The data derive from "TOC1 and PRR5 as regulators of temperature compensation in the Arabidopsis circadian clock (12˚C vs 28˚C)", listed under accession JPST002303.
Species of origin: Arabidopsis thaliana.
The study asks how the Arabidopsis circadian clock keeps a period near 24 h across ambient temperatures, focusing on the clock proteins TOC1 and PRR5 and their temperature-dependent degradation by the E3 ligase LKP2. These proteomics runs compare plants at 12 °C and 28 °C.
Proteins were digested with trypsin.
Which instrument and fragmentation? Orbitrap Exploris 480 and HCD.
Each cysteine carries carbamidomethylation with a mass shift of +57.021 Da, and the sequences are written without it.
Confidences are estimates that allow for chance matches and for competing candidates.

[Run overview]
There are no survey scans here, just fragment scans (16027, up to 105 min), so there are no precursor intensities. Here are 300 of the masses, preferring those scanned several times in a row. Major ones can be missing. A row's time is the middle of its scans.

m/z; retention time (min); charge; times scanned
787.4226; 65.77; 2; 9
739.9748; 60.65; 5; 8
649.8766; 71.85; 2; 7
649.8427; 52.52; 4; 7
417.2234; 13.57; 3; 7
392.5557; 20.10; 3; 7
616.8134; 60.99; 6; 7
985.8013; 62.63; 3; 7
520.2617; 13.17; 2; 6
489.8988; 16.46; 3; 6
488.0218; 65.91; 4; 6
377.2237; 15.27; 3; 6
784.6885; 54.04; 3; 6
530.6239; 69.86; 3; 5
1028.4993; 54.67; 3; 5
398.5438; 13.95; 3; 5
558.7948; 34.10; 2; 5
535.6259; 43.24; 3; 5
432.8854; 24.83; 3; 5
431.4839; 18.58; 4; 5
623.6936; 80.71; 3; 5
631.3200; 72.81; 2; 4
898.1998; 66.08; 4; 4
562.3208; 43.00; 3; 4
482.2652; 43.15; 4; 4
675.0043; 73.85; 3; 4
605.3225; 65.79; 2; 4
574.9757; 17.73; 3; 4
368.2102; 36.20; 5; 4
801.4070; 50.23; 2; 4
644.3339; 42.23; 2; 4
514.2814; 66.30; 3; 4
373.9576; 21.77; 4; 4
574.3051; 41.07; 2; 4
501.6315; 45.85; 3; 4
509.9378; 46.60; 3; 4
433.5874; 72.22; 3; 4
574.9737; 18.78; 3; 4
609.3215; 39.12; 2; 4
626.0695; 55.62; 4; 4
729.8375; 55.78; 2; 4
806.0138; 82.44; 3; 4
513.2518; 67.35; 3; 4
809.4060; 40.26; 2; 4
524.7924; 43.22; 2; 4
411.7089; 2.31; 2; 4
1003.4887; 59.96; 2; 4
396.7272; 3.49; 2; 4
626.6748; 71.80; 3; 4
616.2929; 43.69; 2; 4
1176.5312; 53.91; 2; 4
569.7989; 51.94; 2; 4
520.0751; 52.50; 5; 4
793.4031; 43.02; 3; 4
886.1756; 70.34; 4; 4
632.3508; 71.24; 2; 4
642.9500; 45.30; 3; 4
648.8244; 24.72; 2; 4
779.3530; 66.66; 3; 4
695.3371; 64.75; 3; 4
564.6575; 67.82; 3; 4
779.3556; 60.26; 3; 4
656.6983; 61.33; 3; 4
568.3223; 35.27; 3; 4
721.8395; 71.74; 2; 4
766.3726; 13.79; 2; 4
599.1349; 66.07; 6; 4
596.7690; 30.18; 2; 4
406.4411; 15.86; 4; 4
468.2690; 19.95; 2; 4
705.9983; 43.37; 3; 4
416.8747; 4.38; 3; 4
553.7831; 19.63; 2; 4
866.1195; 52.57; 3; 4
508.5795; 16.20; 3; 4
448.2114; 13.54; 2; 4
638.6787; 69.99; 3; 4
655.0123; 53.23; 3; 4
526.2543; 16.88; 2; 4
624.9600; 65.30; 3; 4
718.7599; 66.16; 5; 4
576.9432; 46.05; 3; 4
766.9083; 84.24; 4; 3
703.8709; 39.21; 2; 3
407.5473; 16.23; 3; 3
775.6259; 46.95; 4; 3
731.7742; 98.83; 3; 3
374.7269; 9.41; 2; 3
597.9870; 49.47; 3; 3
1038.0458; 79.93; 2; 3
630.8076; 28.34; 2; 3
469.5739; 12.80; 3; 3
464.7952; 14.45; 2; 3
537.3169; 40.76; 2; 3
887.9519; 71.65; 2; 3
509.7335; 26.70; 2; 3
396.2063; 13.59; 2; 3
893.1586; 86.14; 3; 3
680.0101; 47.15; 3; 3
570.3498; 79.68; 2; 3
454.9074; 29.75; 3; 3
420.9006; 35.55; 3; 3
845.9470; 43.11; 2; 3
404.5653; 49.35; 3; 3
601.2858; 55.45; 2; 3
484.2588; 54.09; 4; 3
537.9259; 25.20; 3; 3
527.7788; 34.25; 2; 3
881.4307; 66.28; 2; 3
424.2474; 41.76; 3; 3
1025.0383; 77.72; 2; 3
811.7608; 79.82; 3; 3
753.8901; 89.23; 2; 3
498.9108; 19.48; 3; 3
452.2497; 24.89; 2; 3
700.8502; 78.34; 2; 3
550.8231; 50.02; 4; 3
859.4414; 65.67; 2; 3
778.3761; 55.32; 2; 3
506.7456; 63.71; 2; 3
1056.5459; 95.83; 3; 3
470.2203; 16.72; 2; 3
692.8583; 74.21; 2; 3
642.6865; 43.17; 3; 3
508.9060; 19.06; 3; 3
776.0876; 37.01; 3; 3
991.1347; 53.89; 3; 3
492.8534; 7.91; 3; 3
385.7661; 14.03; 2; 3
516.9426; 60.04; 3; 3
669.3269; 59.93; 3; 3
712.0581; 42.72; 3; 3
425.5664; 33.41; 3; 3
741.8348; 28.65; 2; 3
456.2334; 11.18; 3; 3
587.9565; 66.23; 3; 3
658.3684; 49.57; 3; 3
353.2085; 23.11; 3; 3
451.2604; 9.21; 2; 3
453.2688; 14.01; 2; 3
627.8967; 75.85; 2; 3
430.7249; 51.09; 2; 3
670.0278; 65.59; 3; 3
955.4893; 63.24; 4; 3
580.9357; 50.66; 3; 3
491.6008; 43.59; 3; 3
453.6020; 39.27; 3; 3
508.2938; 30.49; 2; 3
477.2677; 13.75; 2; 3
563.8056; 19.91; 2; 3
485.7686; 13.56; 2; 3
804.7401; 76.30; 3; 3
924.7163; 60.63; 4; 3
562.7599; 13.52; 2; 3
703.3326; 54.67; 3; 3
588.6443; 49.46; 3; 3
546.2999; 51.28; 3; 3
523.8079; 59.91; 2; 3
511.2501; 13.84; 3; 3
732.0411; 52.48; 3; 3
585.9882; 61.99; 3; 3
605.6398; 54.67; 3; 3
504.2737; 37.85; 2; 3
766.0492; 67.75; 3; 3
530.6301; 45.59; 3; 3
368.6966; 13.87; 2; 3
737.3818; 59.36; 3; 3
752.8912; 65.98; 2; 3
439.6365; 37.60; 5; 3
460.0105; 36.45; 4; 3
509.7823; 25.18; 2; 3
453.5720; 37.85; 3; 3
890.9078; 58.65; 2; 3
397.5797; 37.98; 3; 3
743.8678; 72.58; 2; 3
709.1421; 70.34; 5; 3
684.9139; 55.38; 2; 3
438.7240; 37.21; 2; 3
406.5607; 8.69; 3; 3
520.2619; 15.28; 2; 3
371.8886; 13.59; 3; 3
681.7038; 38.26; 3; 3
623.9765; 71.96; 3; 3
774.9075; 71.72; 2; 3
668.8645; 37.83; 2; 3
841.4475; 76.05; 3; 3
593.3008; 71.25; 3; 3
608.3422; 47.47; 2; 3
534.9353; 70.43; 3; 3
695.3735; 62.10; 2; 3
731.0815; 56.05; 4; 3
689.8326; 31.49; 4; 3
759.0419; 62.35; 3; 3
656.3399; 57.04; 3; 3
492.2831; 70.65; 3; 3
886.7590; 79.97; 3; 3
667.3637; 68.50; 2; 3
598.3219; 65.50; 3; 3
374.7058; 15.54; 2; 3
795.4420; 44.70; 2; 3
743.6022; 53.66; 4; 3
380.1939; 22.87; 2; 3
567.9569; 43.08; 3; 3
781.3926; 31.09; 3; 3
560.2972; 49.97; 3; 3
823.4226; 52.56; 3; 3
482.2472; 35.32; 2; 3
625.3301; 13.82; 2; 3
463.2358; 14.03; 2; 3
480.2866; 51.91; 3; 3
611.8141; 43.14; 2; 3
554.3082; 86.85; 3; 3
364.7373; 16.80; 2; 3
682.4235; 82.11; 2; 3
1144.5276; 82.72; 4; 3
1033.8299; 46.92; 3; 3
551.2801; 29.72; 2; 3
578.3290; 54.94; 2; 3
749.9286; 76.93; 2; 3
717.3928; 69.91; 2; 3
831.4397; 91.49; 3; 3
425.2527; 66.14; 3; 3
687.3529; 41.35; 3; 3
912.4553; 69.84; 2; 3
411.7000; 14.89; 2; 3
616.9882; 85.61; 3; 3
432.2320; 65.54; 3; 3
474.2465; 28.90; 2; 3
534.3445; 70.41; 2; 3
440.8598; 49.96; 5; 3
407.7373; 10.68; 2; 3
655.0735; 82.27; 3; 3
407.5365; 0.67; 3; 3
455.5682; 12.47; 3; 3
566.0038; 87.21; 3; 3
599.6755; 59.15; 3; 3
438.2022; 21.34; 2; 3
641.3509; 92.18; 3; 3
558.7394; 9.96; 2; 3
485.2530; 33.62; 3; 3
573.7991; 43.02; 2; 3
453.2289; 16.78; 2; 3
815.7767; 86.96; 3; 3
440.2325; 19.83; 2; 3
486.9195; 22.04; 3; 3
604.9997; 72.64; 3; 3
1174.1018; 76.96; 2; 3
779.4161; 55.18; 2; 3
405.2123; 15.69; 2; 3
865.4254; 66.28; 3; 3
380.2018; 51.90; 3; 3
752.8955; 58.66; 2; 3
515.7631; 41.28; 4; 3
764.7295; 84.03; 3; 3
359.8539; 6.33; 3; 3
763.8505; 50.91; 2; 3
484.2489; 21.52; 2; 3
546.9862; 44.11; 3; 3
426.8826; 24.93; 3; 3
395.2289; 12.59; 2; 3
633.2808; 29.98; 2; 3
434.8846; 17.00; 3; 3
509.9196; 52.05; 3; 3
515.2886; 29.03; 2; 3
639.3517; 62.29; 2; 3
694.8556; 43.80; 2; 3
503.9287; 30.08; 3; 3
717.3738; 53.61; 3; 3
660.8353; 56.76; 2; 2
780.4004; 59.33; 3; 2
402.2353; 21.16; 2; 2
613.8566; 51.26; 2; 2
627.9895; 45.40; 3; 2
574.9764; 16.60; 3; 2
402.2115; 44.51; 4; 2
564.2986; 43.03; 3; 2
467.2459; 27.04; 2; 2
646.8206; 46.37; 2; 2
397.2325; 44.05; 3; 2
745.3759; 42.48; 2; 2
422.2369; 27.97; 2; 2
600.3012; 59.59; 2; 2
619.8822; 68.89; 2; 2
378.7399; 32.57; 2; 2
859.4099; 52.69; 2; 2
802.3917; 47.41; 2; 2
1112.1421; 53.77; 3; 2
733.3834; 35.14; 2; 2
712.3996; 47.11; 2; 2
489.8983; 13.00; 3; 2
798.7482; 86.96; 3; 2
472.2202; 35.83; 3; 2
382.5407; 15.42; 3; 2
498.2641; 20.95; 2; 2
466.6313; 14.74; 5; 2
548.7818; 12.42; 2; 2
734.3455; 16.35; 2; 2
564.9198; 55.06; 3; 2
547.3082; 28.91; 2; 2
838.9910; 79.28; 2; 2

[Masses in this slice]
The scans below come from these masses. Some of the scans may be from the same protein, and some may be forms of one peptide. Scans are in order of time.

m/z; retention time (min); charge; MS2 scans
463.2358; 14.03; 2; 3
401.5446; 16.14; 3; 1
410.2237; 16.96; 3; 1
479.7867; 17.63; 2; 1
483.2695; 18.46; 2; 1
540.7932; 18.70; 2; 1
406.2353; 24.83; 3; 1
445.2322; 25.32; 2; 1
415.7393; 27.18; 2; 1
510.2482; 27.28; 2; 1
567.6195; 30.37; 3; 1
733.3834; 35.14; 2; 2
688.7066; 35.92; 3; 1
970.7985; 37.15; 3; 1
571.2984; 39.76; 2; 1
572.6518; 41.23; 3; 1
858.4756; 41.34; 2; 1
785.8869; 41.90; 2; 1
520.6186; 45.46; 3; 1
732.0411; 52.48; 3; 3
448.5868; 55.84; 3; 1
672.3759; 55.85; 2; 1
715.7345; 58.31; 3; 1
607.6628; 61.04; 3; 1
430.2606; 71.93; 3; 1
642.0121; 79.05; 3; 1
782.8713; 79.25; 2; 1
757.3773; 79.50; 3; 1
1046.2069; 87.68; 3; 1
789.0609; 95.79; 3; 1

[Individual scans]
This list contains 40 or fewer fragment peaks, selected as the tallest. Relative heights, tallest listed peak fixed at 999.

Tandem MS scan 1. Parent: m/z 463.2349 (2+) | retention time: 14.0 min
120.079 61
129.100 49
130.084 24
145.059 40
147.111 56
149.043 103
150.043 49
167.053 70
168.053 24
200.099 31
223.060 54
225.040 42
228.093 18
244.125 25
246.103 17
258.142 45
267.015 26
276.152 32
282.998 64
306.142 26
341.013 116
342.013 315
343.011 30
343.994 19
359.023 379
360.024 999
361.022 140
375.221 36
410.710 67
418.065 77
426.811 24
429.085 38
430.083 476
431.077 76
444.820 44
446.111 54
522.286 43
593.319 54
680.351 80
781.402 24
Top candidate: SGTSAFVEK - 0.90
Source protein: Endoplasmin homolog (HSP90-7, Q9STX5)
Fragment matches: imm F = 120.079, y(1)-H2O = 129.100, y(1)-NH3 = 130.084, b(2) = 145.059, y(1) = 147.111, b(3)-H2O = 228.093, b(3) = 246.103, y(2)-H2O = 258.142, y(2) = 276.152, y(3) = 375.221, y(8)-H2O²⁺ = 410.710, y(4) = 522.286, y(5) = 593.319, y(6) = 680.351, y(7) = 781.402

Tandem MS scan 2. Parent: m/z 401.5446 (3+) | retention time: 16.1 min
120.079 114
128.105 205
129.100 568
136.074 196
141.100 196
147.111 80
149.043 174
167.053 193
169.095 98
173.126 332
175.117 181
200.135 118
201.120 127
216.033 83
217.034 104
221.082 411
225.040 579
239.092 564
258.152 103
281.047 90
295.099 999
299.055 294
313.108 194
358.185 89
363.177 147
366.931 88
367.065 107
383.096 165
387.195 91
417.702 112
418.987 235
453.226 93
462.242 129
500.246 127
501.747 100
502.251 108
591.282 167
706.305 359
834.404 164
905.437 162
Top candidate: VTPAKDEVMGR - 0.99
Source protein: FT-interacting protein 1 (FTIP1, Q9FL59)
Fragment matches: a(2) = 173.126, y(1) = 175.117, b(2) = 201.120, y(3) = 363.177, y(7)²⁺ = 417.702, y(8)²⁺ = 453.226, y(4) = 462.242, y(9)²⁺ = 501.747, y(9)²⁺ 13C = 502.251, y(5) = 591.282, y(6) = 706.305, y(7) = 834.404, y(8) = 905.437

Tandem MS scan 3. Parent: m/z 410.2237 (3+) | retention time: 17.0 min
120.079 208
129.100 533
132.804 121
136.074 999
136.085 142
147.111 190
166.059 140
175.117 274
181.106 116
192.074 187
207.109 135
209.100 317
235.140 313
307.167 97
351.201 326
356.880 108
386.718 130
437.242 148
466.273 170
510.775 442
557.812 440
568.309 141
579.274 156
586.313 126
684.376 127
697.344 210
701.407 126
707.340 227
Top candidate: AHFTAPSSVRR - 0.99
Source protein: Large ribosomal subunit protein uL24y (RPL26B, Q9FJX2)
Fragment matches: imm F = 120.079, y(1) = 175.117, a(2) = 181.106, b(2) = 209.100, y(6)²⁺ = 351.201, y(7)²⁺ = 386.718, y(8)²⁺ = 437.242, y(9)²⁺ = 510.775, y(6)-NH3 = 684.376

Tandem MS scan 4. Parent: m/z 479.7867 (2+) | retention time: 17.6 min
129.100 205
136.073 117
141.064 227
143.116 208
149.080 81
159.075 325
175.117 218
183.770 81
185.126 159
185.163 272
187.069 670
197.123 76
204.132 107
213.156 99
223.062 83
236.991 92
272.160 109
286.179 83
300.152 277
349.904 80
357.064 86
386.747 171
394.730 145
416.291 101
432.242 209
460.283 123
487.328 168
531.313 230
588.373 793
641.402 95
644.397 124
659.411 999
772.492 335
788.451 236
Top candidate: GELATALRK - 0.99
Source protein: Proteasome subunit beta type-2-A (PBD1, O23714) (or a close relative)
Fragment matches: y(1)-H2O = 129.100, a(2) = 159.075, LA internal = 185.126, b(2) = 187.069, a(3) = 272.160, y(5)-NH3²⁺ = 286.179, b(3) = 300.152, y(7)²⁺ = 386.747, y(3) = 416.291, y(4) = 487.328, y(5) = 588.373, y(6)-H2O = 641.402, y(6) = 659.411, y(7) = 772.492

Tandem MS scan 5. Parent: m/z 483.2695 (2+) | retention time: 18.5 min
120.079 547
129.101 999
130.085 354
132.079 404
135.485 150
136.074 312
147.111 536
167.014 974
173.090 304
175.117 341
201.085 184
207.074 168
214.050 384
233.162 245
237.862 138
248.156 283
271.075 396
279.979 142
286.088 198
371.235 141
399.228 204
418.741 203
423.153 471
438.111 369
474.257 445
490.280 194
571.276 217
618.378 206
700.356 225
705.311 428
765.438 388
Top candidate: EAFKELTK - 0.99
Source protein: Endoplasmin homolog (HSP90-7, Q9STX5)
Fragment matches: imm F = 120.079, y(1)-H2O = 129.101, y(1)-NH3 = 130.085, y(1) = 147.111, a(2) = 173.090, b(2) = 201.085, y(2) = 248.156, y(7)²⁺ = 418.741, p-H2O²⁺ = 474.257, y(4) = 490.280, y(5) = 618.378, b(6)-H2O = 700.356, y(6) = 765.438

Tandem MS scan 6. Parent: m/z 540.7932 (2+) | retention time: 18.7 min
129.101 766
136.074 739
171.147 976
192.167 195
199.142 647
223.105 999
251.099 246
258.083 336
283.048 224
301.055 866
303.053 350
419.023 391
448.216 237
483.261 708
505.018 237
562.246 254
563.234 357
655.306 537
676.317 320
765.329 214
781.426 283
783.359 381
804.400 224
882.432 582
Top candidate: VVVQGDGPGPR - 0.90
Source protein: Serine/threonine-protein phosphatase BSL1 (BSL1, Q8L7U5)
Fragment matches: a(2) = 171.147, b(2) = 199.142, y(5) = 483.261, y(7) = 655.306, y(8) = 783.359, y(9) = 882.432

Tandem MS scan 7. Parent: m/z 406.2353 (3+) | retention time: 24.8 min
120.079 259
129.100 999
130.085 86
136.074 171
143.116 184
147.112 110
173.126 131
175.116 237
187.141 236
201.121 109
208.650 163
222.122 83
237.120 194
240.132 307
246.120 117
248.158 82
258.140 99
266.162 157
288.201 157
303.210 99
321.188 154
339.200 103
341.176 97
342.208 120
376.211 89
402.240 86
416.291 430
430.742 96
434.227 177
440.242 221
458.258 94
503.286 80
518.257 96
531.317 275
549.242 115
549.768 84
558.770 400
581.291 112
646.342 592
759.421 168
Top candidate: EKVTIDDLRK - 0.99
Source protein: Magnesium-chelatase subunit ChlD, chloroplastic (CHLD, Q9SJE1)
Fragment matches: y(1)-H2O = 129.100, y(1)-NH3 = 130.085, y(1) = 147.112, y(3)²⁺ = 208.650, b(2)-H2O = 240.132, b(2) = 258.140, y(4)²⁺ = 266.162, y(2) = 303.210, b(3)-H2O = 339.200, y(3) = 416.291, y(7)²⁺ = 430.742, b(4)-H2O = 440.242, b(4) = 458.258, y(4) = 531.317, y(5) = 646.342, y(6) = 759.421

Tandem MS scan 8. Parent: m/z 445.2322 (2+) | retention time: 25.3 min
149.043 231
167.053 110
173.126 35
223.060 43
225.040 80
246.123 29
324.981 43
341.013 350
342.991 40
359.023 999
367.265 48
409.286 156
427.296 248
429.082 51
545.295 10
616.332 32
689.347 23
Top candidate: CLAAIEGR - 0.90
Source protein: Magnesium-chelatase subunit ChlD, chloroplastic (CHLD, Q9SJE1)
Fragment matches: a(2) = 246.123, y(5) = 545.295, y(6) = 616.332

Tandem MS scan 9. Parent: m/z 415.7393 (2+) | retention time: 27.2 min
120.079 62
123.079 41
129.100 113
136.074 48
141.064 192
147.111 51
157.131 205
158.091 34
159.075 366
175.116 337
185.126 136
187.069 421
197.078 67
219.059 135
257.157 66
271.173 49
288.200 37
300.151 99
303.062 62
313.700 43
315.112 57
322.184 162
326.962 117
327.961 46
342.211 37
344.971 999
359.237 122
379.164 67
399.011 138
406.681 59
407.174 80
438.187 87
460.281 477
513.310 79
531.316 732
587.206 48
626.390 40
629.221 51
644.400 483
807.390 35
Against scan 4, this peptide measures about 128.09 Da lighter. The peaks in common include that scan's b(2) and b(3). Shifted by that mass: that scan's y(3) to 288.200 (y(2) here), y(4) to 359.237 (y(3) here), y(5) to 460.281 (y(4) here), y(6) to 531.316 (y(5) here), y(7) to 644.400 (y(6) here).
Top candidate: GELATALR - 0.99
Source protein: Proteasome subunit beta type-2-A (PBD1, O23714) (or a close relative)
Fragment matches: LA-CO internal = 157.131, y(1)-NH3 = 158.091, a(2) = 159.075, y(1) = 175.116, LA internal = 185.126, b(2) = 187.069, y(5)-H2O²⁺ = 257.157, y(2)-NH3 = 271.173, y(2) = 288.200, b(3) = 300.151, y(6)-H2O²⁺ = 313.700, y(3)-NH3 = 342.211, y(3) = 359.237, y(4) = 460.281, y(5)-H2O = 513.310, y(5) = 531.316, y(6)-H2O = 626.390, y(6) = 644.400

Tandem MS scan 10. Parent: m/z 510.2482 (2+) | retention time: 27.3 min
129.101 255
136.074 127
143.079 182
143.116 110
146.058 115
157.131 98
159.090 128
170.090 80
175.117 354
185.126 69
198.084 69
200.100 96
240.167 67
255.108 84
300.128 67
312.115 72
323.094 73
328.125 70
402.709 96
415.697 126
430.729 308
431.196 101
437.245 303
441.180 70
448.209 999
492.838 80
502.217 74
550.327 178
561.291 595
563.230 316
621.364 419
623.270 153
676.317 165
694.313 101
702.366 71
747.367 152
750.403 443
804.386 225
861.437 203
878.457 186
Top candidate: GGTGWIGSER - 0.99
Source protein: FT-interacting protein 1 (FTIP1, Q9FL59)
Fragment matches: imm W = 159.090, y(1) = 175.117, b(3)-H2O = 198.084, b(4)-H2O = 255.108, b(5)-H2O = 441.180, y(4) = 448.209, y(5) = 561.291, y(6) = 747.367, y(7) = 804.386
Likely interfering peptide: AAQEALYVR (2+), giving b(2) = 143.079, y(3) = 437.245, y(4) = 550.327, y(5) = 621.364, y(6) = 750.403, y(7) = 878.457

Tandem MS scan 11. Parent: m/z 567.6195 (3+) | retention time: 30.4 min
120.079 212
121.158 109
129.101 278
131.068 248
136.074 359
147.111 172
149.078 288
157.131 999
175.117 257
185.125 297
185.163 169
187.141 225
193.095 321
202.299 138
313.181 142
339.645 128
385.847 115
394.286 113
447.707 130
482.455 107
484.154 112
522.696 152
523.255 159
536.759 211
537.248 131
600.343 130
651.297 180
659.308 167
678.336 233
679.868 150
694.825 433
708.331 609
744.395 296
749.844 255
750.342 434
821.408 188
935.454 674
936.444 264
Top candidate: ALQAGTSHNLGQNFSR - 0.99
Source protein: Proline--tRNA ligase, chloroplastic/mitochondrial (OVA6, Q9FYR6)
Fragment matches: imm F = 120.079, a(2) = 157.131, y(1) = 175.117, b(2) = 185.125, b(3) = 313.181, y(4) = 523.255, y(9)²⁺ = 536.759, y(12)²⁺ = 659.308, y(13)²⁺ = 694.825, y(6) = 708.331, y(14)-H2O²⁺ = 749.844, y(14)-NH3²⁺ = 750.342, y(7) = 821.408, y(8) = 935.454

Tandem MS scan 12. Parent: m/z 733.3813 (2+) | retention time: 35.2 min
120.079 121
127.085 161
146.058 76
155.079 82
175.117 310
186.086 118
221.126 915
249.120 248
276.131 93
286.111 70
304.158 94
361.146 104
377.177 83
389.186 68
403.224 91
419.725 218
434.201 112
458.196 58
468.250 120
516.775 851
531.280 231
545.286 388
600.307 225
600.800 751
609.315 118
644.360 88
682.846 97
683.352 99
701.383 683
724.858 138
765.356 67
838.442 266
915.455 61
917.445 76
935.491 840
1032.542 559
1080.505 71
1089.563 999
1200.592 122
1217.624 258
Top candidate: TFQGPPHGIQVER - 0.99
Source protein: Ribulose bisphosphate carboxylase large chain (rbcL, O03042)
Fragment matches: imm F = 120.079, GP-CO internal = 127.085, GP internal = 155.079, y(1) = 175.117, QG internal = 186.086, a(2) = 221.126, b(2) = 249.120, FQ internal = 276.131, y(2) = 304.158, b(3) = 377.177, GPPH internal = 389.186, y(3) = 403.224, y(7)²⁺ = 419.725, b(4) = 434.201, y(8)²⁺ = 468.250, y(9)²⁺ = 516.775, y(4) = 531.280, y(10)²⁺ = 545.286, y(11)-H2O²⁺ = 600.307, y(11)-NH3²⁺ = 600.800, y(11)²⁺ = 609.315, y(5) = 644.360, y(12)²⁺ = 682.846, y(12)²⁺ 13C = 683.352, y(6) = 701.383, p-NH3²⁺ = 724.858, b(7) = 765.356, y(7) = 838.442, b(9)-H2O = 917.445, y(8) = 935.491, y(9) = 1032.542, y(10) = 1089.563, y(11)-NH3 = 1200.592, y(11) = 1217.624

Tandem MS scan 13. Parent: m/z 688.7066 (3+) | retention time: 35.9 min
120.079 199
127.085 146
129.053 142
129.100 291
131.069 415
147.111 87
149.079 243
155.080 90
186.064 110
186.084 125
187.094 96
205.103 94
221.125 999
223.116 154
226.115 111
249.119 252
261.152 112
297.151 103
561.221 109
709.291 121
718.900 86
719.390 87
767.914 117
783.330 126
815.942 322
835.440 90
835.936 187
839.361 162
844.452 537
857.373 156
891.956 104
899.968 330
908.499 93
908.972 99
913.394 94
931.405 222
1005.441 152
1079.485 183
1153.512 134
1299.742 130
Compared with scan 12, the neutral mass is about 598.35 Da heavier. Shared peaks include scan 12's b(2). Moved by the same mass, divided by the ion's charge: scan 12's y(7)²⁺ to 718.900 (y(12)²⁺ here), y(9)²⁺ to 815.942 (y(14)²⁺ here), y(10)²⁺ to 844.452 (y(15)²⁺ here).
Top candidate: TFQGPPHGIQVERDKLNK - 0.90
Source protein: Ribulose bisphosphate carboxylase large chain (rbcL, O03042)
Fragment matches: imm F = 120.079, GP-CO internal = 127.085, y(1)-H2O = 129.100, y(1) = 147.111, GP internal = 155.080, QG internal = 186.084, a(2) = 221.125, b(2) = 249.119, y(2) = 261.152, y(12)²⁺ = 718.900, y(14)²⁺ = 815.942, y(15)-H2O²⁺ = 835.440, y(15)-NH3²⁺ = 835.936, y(15)²⁺ = 844.452, y(16)-NH3²⁺ = 899.968

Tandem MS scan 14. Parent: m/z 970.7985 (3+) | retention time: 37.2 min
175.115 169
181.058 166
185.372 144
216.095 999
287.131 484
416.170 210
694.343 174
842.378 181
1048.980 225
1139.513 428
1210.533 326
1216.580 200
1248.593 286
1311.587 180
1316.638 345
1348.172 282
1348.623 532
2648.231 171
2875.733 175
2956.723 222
Top candidate: SQAETGEIKGHYLNATAGTCEEM(+15.99)IKR - 0.30; else SQAETGEIKGHYLNATAGTCEEM(+15.99)LKR - 0.30
The I/L forms fit the peaks equally well.
Source protein: Ribulose bisphosphate carboxylase large chain (rbcL, O03042), if the peptide is right
Fragment matches under the best match: y(1) = 175.115, b(2) = 216.095, b(3) = 287.131, b(4) = 416.170, b(16)-NH3²⁺ = 842.378, y(9) = 1139.513, y(10) = 1210.533, y(11) = 1311.587

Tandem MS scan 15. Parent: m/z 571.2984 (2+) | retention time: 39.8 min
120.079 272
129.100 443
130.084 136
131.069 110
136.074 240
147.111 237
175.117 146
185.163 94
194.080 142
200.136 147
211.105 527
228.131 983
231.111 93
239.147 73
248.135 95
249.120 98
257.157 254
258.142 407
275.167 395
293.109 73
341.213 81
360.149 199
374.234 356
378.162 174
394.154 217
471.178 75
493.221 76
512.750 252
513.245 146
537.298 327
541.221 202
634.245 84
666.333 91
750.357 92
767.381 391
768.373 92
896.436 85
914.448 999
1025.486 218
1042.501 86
Top candidate: VQFTEYVQK - 0.99
Source protein: Proteasome subunit beta type-2-A (PBD1, O23714) (or a close relative)
Fragment matches: imm F = 120.079, y(1)-H2O = 129.100, y(1)-NH3 = 130.084, imm Y = 136.074, y(1) = 147.111, a(2) = 200.136, b(2)-NH3 = 211.105, b(2) = 228.131, FT-H2O internal = 231.111, FT internal = 249.120, y(2)-H2O = 257.157, y(2)-NH3 = 258.142, y(2) = 275.167, EY internal = 293.109, FTE-H2O internal = 360.149, y(3) = 374.234, FTE internal = 378.162, TEY internal = 394.154, TEYV internal = 493.221, y(8)-H2O²⁺ = 512.750, y(8)-NH3²⁺ = 513.245, y(4) = 537.298, FTEY internal = 541.221, y(5) = 666.333, y(6)-NH3 = 750.357, y(6) = 767.381, y(7)-H2O = 896.436, y(7) = 914.448, y(8)-NH3 = 1025.486, y(8) = 1042.501

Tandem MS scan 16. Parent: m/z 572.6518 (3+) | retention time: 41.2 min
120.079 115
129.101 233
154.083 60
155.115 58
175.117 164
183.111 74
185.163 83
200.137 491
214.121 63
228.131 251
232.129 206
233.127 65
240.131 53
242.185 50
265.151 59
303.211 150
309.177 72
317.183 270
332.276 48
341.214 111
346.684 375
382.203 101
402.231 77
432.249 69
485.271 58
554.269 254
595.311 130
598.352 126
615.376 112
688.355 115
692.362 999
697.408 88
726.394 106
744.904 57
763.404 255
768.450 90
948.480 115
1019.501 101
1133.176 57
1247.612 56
Top candidate: NLIKEVAGQAPYEKR - 0.99
Source protein: Large ribosomal subunit protein eL36y (RPL36B, Q9M352) (or a close relative)
Fragment matches: y(1) = 175.117, a(2) = 200.137, b(2) = 228.131, IK internal = 242.185, y(2) = 303.211, b(3) = 341.214, y(5)²⁺ = 346.684, y(6)²⁺ = 382.203, y(3) = 432.249, y(4) = 595.311, b(5) = 598.352, y(12)²⁺ = 688.355, y(5) = 692.362, b(6) = 697.408, y(13)²⁺ = 744.904, y(6) = 763.404, b(7) = 768.450, y(8) = 948.480, y(9) = 1019.501, y(11) = 1247.612

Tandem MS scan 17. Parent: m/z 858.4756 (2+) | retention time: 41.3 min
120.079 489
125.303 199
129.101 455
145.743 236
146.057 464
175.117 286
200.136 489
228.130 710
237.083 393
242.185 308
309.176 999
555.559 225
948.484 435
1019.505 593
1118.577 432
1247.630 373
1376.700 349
Same neutral mass as scan 16, at another charge and at about the same time. The peaks in common include that scan's b(2), y(1), y(8), y(9) and y(11).
Top candidate: NLIKEVAGQAPYEKR - 0.90
Source protein: Large ribosomal subunit protein eL36y (RPL36B, Q9M352) (or a close relative)
Fragment matches: y(1) = 175.117, a(2) = 200.136, b(2) = 228.130, y(8) = 948.484, y(9) = 1019.505, y(10) = 1118.577, y(11) = 1247.630

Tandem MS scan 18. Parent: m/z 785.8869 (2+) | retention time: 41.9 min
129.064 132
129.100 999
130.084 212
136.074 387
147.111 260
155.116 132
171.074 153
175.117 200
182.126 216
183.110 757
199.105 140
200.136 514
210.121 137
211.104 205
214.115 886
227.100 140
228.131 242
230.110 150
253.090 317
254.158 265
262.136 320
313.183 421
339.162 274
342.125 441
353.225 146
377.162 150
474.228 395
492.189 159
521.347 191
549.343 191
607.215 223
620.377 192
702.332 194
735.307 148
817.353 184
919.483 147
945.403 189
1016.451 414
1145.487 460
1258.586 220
Top candidate: VNVIEAQDVEPSDR - 0.99
Source protein: FT-interacting protein 1 (FTIP1, Q9FL59)
Fragment matches: y(1) = 175.117, b(2) = 214.115, b(3) = 313.183, y(4) = 474.228, y(6) = 702.332, y(7) = 817.353, y(8) = 945.403, y(9) = 1016.451, y(10) = 1145.487, y(11) = 1258.586

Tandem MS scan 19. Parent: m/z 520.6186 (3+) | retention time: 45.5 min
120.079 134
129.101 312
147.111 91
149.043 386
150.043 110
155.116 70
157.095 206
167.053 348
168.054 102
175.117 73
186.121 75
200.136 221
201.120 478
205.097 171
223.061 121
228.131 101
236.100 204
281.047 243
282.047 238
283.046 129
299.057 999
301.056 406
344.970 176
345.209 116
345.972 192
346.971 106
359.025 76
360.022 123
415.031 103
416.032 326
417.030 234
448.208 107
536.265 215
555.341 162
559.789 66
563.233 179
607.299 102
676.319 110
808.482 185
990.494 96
Compared with scan 16, this peptide measures about 156.10 Da lighter. Shared peaks include scan 16's b(2). Shifted by that mass: that scan's y(2) to 147.111 (y(1) here), y(5) to 536.265 (y(4) here), y(6) to 607.299 (y(5) here).
Top candidate: NLIKEVAGQAPYEK - 0.90
Source protein: Large ribosomal subunit protein eL36y (RPL36B, Q9M352) (or a close relative)
Fragment matches: y(1)-H2O = 129.101, y(1) = 147.111, a(2) = 200.136, b(2) = 228.131, y(4) = 536.265, y(5) = 607.299

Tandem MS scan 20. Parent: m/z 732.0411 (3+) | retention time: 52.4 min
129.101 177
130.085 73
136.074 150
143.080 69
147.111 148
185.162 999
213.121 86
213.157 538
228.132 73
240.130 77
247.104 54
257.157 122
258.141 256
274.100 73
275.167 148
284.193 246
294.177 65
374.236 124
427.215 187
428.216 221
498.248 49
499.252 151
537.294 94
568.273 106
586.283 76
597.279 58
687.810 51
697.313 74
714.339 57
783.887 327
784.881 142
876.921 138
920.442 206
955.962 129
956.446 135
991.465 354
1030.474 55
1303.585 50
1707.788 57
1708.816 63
Compared with scan 15, this peptide measures about 1052.52 Da heavier. The peaks in common include scan 15's y(1), y(2), y(3) and y(4).
Top candidate: LVAASGEPGDRVQFTEYVQK - 0.90
Source protein: Proteasome subunit beta type-2-A (PBD1, O23714) (or a close relative)
Fragment matches: y(1)-H2O = 129.101, y(1)-NH3 = 130.085, imm Y = 136.074, AA internal = 143.080, y(1) = 147.111, a(2) = 185.162, b(2) = 213.157, VQ internal = 228.132, y(2)-H2O = 257.157, y(2)-NH3 = 258.141, SGE internal = 274.100, y(2) = 275.167, b(3) = 284.193, y(3) = 374.236, y(4) = 537.294, b(12)-NH3²⁺ = 568.273, y(13)²⁺ = 783.887, y(15)²⁺ = 876.921, y(16)²⁺ = 920.442, y(17)²⁺ = 955.962, y(18)²⁺ = 991.465

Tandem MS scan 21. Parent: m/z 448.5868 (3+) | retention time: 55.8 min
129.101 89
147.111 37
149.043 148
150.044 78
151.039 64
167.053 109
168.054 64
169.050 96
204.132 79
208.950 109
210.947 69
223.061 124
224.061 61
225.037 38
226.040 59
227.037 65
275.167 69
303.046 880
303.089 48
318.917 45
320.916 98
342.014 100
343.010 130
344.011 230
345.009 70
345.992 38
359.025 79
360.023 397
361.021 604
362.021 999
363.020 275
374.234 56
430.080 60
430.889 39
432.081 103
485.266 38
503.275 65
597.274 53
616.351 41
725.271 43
Top candidate: ELKDEILEVAGK - 0.90
Source protein: Magnesium-chelatase subunit ChlD, chloroplastic (CHLD, Q9SJE1)
Fragment matches: y(1)-H2O = 129.101, y(1) = 147.111, y(2) = 204.132, y(3) = 275.167, y(4) = 374.234, y(5)-H2O = 485.266, y(5) = 503.275, b(5)-H2O = 597.274, y(6) = 616.351

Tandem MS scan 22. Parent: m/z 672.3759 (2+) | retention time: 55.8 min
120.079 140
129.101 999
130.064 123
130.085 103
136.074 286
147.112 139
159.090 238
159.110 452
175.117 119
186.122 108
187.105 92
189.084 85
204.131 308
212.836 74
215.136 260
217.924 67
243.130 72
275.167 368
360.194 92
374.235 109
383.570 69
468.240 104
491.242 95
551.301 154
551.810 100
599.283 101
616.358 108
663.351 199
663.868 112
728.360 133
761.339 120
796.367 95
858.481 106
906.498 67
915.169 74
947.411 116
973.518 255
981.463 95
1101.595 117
The same neutral mass as scan 21, at another charge and at about the same time. The peaks in common include scan 21's y(1), y(2), y(3), y(4) and y(6).
Top candidate: ELKDEILEVAGK - 0.99
Source protein: Magnesium-chelatase subunit ChlD, chloroplastic (CHLD, Q9SJE1)
Fragment matches: y(1)-H2O = 129.101, y(1)-NH3 = 130.085, y(1) = 147.112, y(2)-H2O = 186.122, y(2)-NH3 = 187.105, y(2) = 204.131, a(2) = 215.136, b(2) = 243.130, y(3) = 275.167, y(4) = 374.235, b(4)-H2O = 468.240, y(10)²⁺ = 551.301, y(6) = 616.358, p-H2O²⁺ = 663.351, b(6) = 728.360, y(8) = 858.481, y(9) = 973.518, y(10) = 1101.595

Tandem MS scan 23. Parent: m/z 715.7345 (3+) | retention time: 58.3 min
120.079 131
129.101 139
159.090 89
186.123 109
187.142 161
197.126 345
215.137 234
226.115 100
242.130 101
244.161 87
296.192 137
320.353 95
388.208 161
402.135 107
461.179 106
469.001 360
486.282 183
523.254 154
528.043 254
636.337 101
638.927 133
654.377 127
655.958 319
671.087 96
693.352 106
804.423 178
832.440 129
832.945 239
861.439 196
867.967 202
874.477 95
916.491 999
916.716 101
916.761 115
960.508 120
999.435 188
Top candidate: LTVPAGGARPAPPVGPALGQYR - 0.90
Source protein: Large ribosomal subunit protein uL11m (AXX17_At4g40520, A0A384KJP0)
Fragment matches: a(2) = 187.142, b(2)-H2O = 197.126, b(2) = 215.137, PAG internal = 226.115, b(3)-H2O = 296.192, y(4) = 523.254, y(5) = 636.337, y(7) = 804.423, y(17)²⁺ = 832.440, y(17)²⁺ 13C = 832.945, y(8) = 861.439, y(18)²⁺ = 867.967, y(19)²⁺ = 916.491, y(9) = 960.508

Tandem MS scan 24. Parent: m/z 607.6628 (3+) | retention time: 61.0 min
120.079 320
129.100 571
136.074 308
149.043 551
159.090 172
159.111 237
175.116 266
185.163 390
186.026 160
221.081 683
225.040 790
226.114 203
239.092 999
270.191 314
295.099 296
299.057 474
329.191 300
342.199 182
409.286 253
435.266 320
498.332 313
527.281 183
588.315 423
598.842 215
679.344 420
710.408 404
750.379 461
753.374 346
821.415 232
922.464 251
Top candidate: FRNGIPLTTAAAANFTR - 0.90
Source protein: Proteasome subunit beta type-2-A (PBD1, O23714)
Fragment matches: imm F = 120.079, y(1) = 175.116, b(10)-H2O²⁺ = 527.281, b(5) = 588.315, y(6) = 679.344, y(7) = 750.379, y(8) = 821.415, y(9) = 922.464

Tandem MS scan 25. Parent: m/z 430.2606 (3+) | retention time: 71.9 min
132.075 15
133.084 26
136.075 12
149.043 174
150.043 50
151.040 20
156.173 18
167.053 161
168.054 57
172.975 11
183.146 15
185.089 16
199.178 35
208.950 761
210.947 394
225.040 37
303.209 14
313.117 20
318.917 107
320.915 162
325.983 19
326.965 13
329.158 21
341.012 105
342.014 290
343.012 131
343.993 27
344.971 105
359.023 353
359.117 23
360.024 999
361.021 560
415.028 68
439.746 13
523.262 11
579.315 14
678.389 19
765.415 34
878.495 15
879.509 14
Top candidate: LISPLSVFEKR - 0.90
Source protein: FT-interacting protein 1 (FTIP1, Q9FL59)
Fragment matches: a(2) = 199.178, y(2) = 303.209, y(7)²⁺ = 439.746, y(4) = 579.315, y(5) = 678.389, y(6) = 765.415, y(7) = 878.495

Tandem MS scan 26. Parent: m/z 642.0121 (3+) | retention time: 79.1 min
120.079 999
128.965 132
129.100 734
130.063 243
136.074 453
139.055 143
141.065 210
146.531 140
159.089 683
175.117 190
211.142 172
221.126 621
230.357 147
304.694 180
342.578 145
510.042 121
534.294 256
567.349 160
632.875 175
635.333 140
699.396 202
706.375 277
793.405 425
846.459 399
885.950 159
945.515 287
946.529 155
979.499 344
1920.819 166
Top candidate: ALRPGGFFVWSATPVYR - 0.90
Source protein: Probable methyltransferase PMT24 (At1g29470, Q6NPR7) (or a close relative)
Fragment matches: imm F = 120.079, imm Y = 136.074, imm W = 159.089, y(1) = 175.117, y(4) = 534.294, y(5) = 635.333, b(7) = 699.396, y(6) = 706.375, y(7) = 793.405, b(8) = 846.459, b(9) = 945.515, y(8) = 979.499

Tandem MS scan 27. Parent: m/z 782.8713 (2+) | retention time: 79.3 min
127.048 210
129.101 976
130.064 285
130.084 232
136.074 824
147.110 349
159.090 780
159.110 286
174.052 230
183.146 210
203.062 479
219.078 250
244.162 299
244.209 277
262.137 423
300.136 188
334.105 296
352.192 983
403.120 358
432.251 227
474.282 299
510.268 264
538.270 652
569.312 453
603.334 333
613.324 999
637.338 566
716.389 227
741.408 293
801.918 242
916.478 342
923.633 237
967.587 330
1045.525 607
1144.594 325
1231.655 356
Top candidate: SDMSVEEAIELVDK - 0.99
Source protein: Proteasome subunit beta type-2-A (PBD1, O23714) (or a close relative)
Fragment matches: y(1)-H2O = 129.101, y(1)-NH3 = 130.084, y(1) = 147.110, b(2) = 203.062, y(2) = 262.137, b(3) = 334.105, b(4)-H2O = 403.120, y(4) = 474.282, y(5) = 603.334, y(8) = 916.478, y(9) = 1045.525, y(10) = 1144.594, y(11) = 1231.655

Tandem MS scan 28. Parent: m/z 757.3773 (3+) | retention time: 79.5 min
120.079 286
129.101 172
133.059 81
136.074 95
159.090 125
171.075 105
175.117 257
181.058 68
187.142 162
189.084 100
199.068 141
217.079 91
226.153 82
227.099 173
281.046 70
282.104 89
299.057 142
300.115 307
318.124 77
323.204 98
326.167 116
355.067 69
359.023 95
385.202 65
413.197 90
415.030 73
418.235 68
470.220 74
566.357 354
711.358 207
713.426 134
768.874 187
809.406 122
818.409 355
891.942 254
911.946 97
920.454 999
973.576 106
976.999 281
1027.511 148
Top candidate: ESTLGFVDLLRDDYVEKDR - 0.90
Source protein: Ribulose bisphosphate carboxylase large chain (rbcL, O03042)
Fragment matches: imm F = 120.079, imm Y = 136.074, y(1) = 175.117, a(2) = 189.084, b(2)-H2O = 199.068, b(2) = 217.079, b(3)-H2O = 300.115, b(3) = 318.124, b(4)-H2O = 413.197, y(3) = 418.235, b(5)-H2O = 470.220, y(11)²⁺ = 711.358, y(12)²⁺ = 768.874, y(6) = 809.406, y(13)²⁺ = 818.409, y(14)²⁺ = 891.942, y(15)-NH3²⁺ = 911.946, y(15)²⁺ = 920.454, y(16)²⁺ = 976.999, y(17)²⁺ = 1027.511

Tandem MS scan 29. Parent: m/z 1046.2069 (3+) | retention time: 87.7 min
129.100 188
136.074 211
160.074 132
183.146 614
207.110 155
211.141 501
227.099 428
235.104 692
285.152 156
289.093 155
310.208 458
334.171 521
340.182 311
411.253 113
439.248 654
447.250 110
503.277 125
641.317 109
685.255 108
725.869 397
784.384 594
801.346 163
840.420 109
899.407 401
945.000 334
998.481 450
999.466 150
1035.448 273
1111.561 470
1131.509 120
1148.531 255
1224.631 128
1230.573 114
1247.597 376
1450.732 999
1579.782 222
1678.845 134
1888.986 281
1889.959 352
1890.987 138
Top candidate: YAVICQENGLVPIVEPEILVDGSHDIQK isolated at M+1 - 0.90
Source protein: Fructose-bisphosphate aldolase 8, cytosolic (FBA8, Q9LF98) (or a close relative)
Fragment matches: y(1)-H2O = 129.100, imm Y = 136.074, PI-CO internal = 183.146, a(2) = 207.110, PI internal = 211.141, EP internal = 227.099, b(2) = 235.104, NGL internal = 285.152, CQ internal = 289.093, LVP internal = 310.208, b(3) = 334.171, PEI internal = 340.182, PIVE internal = 439.248, b(4) = 447.250, y(4) = 503.277, y(13)²⁺ = 725.869, y(7) = 784.384, y(8) = 899.407, y(17)²⁺ = 945.000, y(9) = 998.481, b(9) = 1035.448, y(10) = 1111.561, b(10)-NH3 = 1131.509, b(10) = 1148.531, y(11) = 1224.631, b(11)-NH3 = 1230.573, b(11) = 1247.597, y(13) = 1450.732, y(14) = 1579.782, y(15) = 1678.845, y(17) = 1888.986

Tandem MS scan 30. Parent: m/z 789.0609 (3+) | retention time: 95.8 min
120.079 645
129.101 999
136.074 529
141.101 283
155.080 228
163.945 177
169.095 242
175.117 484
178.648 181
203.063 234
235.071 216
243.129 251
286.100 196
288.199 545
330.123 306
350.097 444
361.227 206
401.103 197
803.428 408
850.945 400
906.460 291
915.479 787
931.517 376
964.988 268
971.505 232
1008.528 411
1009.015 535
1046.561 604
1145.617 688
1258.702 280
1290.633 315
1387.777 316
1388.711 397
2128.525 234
Top candidate: SDM(+15.99)SVEEAIELVDKCILEIR - 0.90
Source protein: Proteasome subunit beta type-2-A (PBD1, O23714) (or a close relative)
Fragment matches: y(1) = 175.117, b(2) = 203.063, b(3)-CH4SO = 286.100, y(2) = 288.199, b(3) = 350.097, y(6) = 803.428, y(14)²⁺ = 850.945, y(15)-H2O²⁺ = 906.460, y(15)²⁺ = 915.479, y(7) = 931.517, y(17)²⁺ = 1008.528, y(8) = 1046.561, y(9) = 1145.617, y(10) = 1258.702

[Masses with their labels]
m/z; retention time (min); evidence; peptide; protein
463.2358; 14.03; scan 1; SGTSAFVEK; HSP90-7
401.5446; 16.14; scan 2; VTPAKDEVMGR; FTIP1
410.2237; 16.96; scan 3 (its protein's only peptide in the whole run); AHFTAPSSVRR; RPL26B (rests on one peptide)
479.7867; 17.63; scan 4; GELATALRK; PBD1 (or a close relative)
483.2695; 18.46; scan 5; EAFKELTK; HSP90-7
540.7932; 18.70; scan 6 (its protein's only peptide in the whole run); VVVQGDGPGPR; BSL1 (rests on one peptide)
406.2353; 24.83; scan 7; EKVTIDDLRK; CHLD
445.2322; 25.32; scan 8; CLAAIEGR; CHLD
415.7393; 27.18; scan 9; GELATALR; PBD1 (or a close relative)
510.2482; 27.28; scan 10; GGTGWIGSER; FTIP1
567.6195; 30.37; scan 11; ALQAGTSHNLGQNFSR; OVA6
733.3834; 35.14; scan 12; TFQGPPHGIQVER; rbcL
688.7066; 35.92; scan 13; TFQGPPHGIQVERDKLNK; rbcL
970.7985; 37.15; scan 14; SQAETGEIKGHYLNATAGTCEEM(+15.99)IKR (only a guess); rbcL, if the peptide is right
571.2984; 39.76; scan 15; VQFTEYVQK; PBD1 (or a close relative)
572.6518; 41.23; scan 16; NLIKEVAGQAPYEKR; RPL36B (or a close relative)
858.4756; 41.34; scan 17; NLIKEVAGQAPYEKR; RPL36B (or a close relative)
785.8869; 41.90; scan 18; VNVIEAQDVEPSDR; FTIP1
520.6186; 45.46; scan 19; NLIKEVAGQAPYEK; RPL36B (or a close relative)
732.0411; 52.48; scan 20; LVAASGEPGDRVQFTEYVQK; PBD1 (or a close relative)
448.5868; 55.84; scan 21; ELKDEILEVAGK; CHLD
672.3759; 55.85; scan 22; ELKDEILEVAGK; CHLD
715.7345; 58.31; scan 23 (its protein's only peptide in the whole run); LTVPAGGARPAPPVGPALGQYR; Large ribosomal subunit protein uL11m (A0A384KJP0) (rests on one peptide)
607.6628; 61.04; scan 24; FRNGIPLTTAAAANFTR; PBD1
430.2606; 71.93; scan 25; LISPLSVFEKR; FTIP1
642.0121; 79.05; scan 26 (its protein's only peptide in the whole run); ALRPGGFFVWSATPVYR; At1g29470 (or a close relative) (rests on one peptide)
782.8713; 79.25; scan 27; SDMSVEEAIELVDK; PBD1 (or a close relative)
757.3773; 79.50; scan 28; ESTLGFVDLLRDDYVEKDR; rbcL
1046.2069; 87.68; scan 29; YAVICQENGLVPIVEPEILVDGSHDIQK isolated at M+1; FBA8 (or a close relative)
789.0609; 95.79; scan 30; SDM(+15.99)SVEEAIELVDKCILEIR; PBD1 (or a close relative)

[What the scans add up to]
- Scans 1 and 5: 2 peptides of Endoplasmin homolog (HSP90-7, Q9STX5). These scans cover residues 174-182 and 639-646 of its 823 residues.
- Scans 2, 10, 18 and 25: 4 peptides of FT-interacting protein 1 (FTIP1, Q9FL59). These scans cover residues 33-42, 221-234 and 289-310 of its 794 residues.
- Scans 4, 9, 15, 20, 24, 27 and 30: 7 peptides of Proteasome subunit beta type-2-A (PBD1, O23714). These scans cover residues 43-62, 69-94 and 148-167 of its 204 residues. 6 of the peptides could also come from a close relative.
- Scans 7, 8, 21 and 22: 3 peptides of Magnesium-chelatase subunit ChlD, chloroplastic (CHLD, Q9SJE1). These scans cover residues 371-388 and 690-701 of its 760 residues.
- Scans 12, 13 and 28: 3 peptides of Ribulose bisphosphate carboxylase large chain (rbcL, O03042). These scans cover residues 147-164 and 340-358 of its 479 residues. Scan 14 may belong here too.
- Scans 16, 17 and 19: 2 peptides of Large ribosomal subunit protein eL36y (RPL36B, Q9M352). These scans cover residues 45-59 of its 112 residues. Each could also come from a close relative.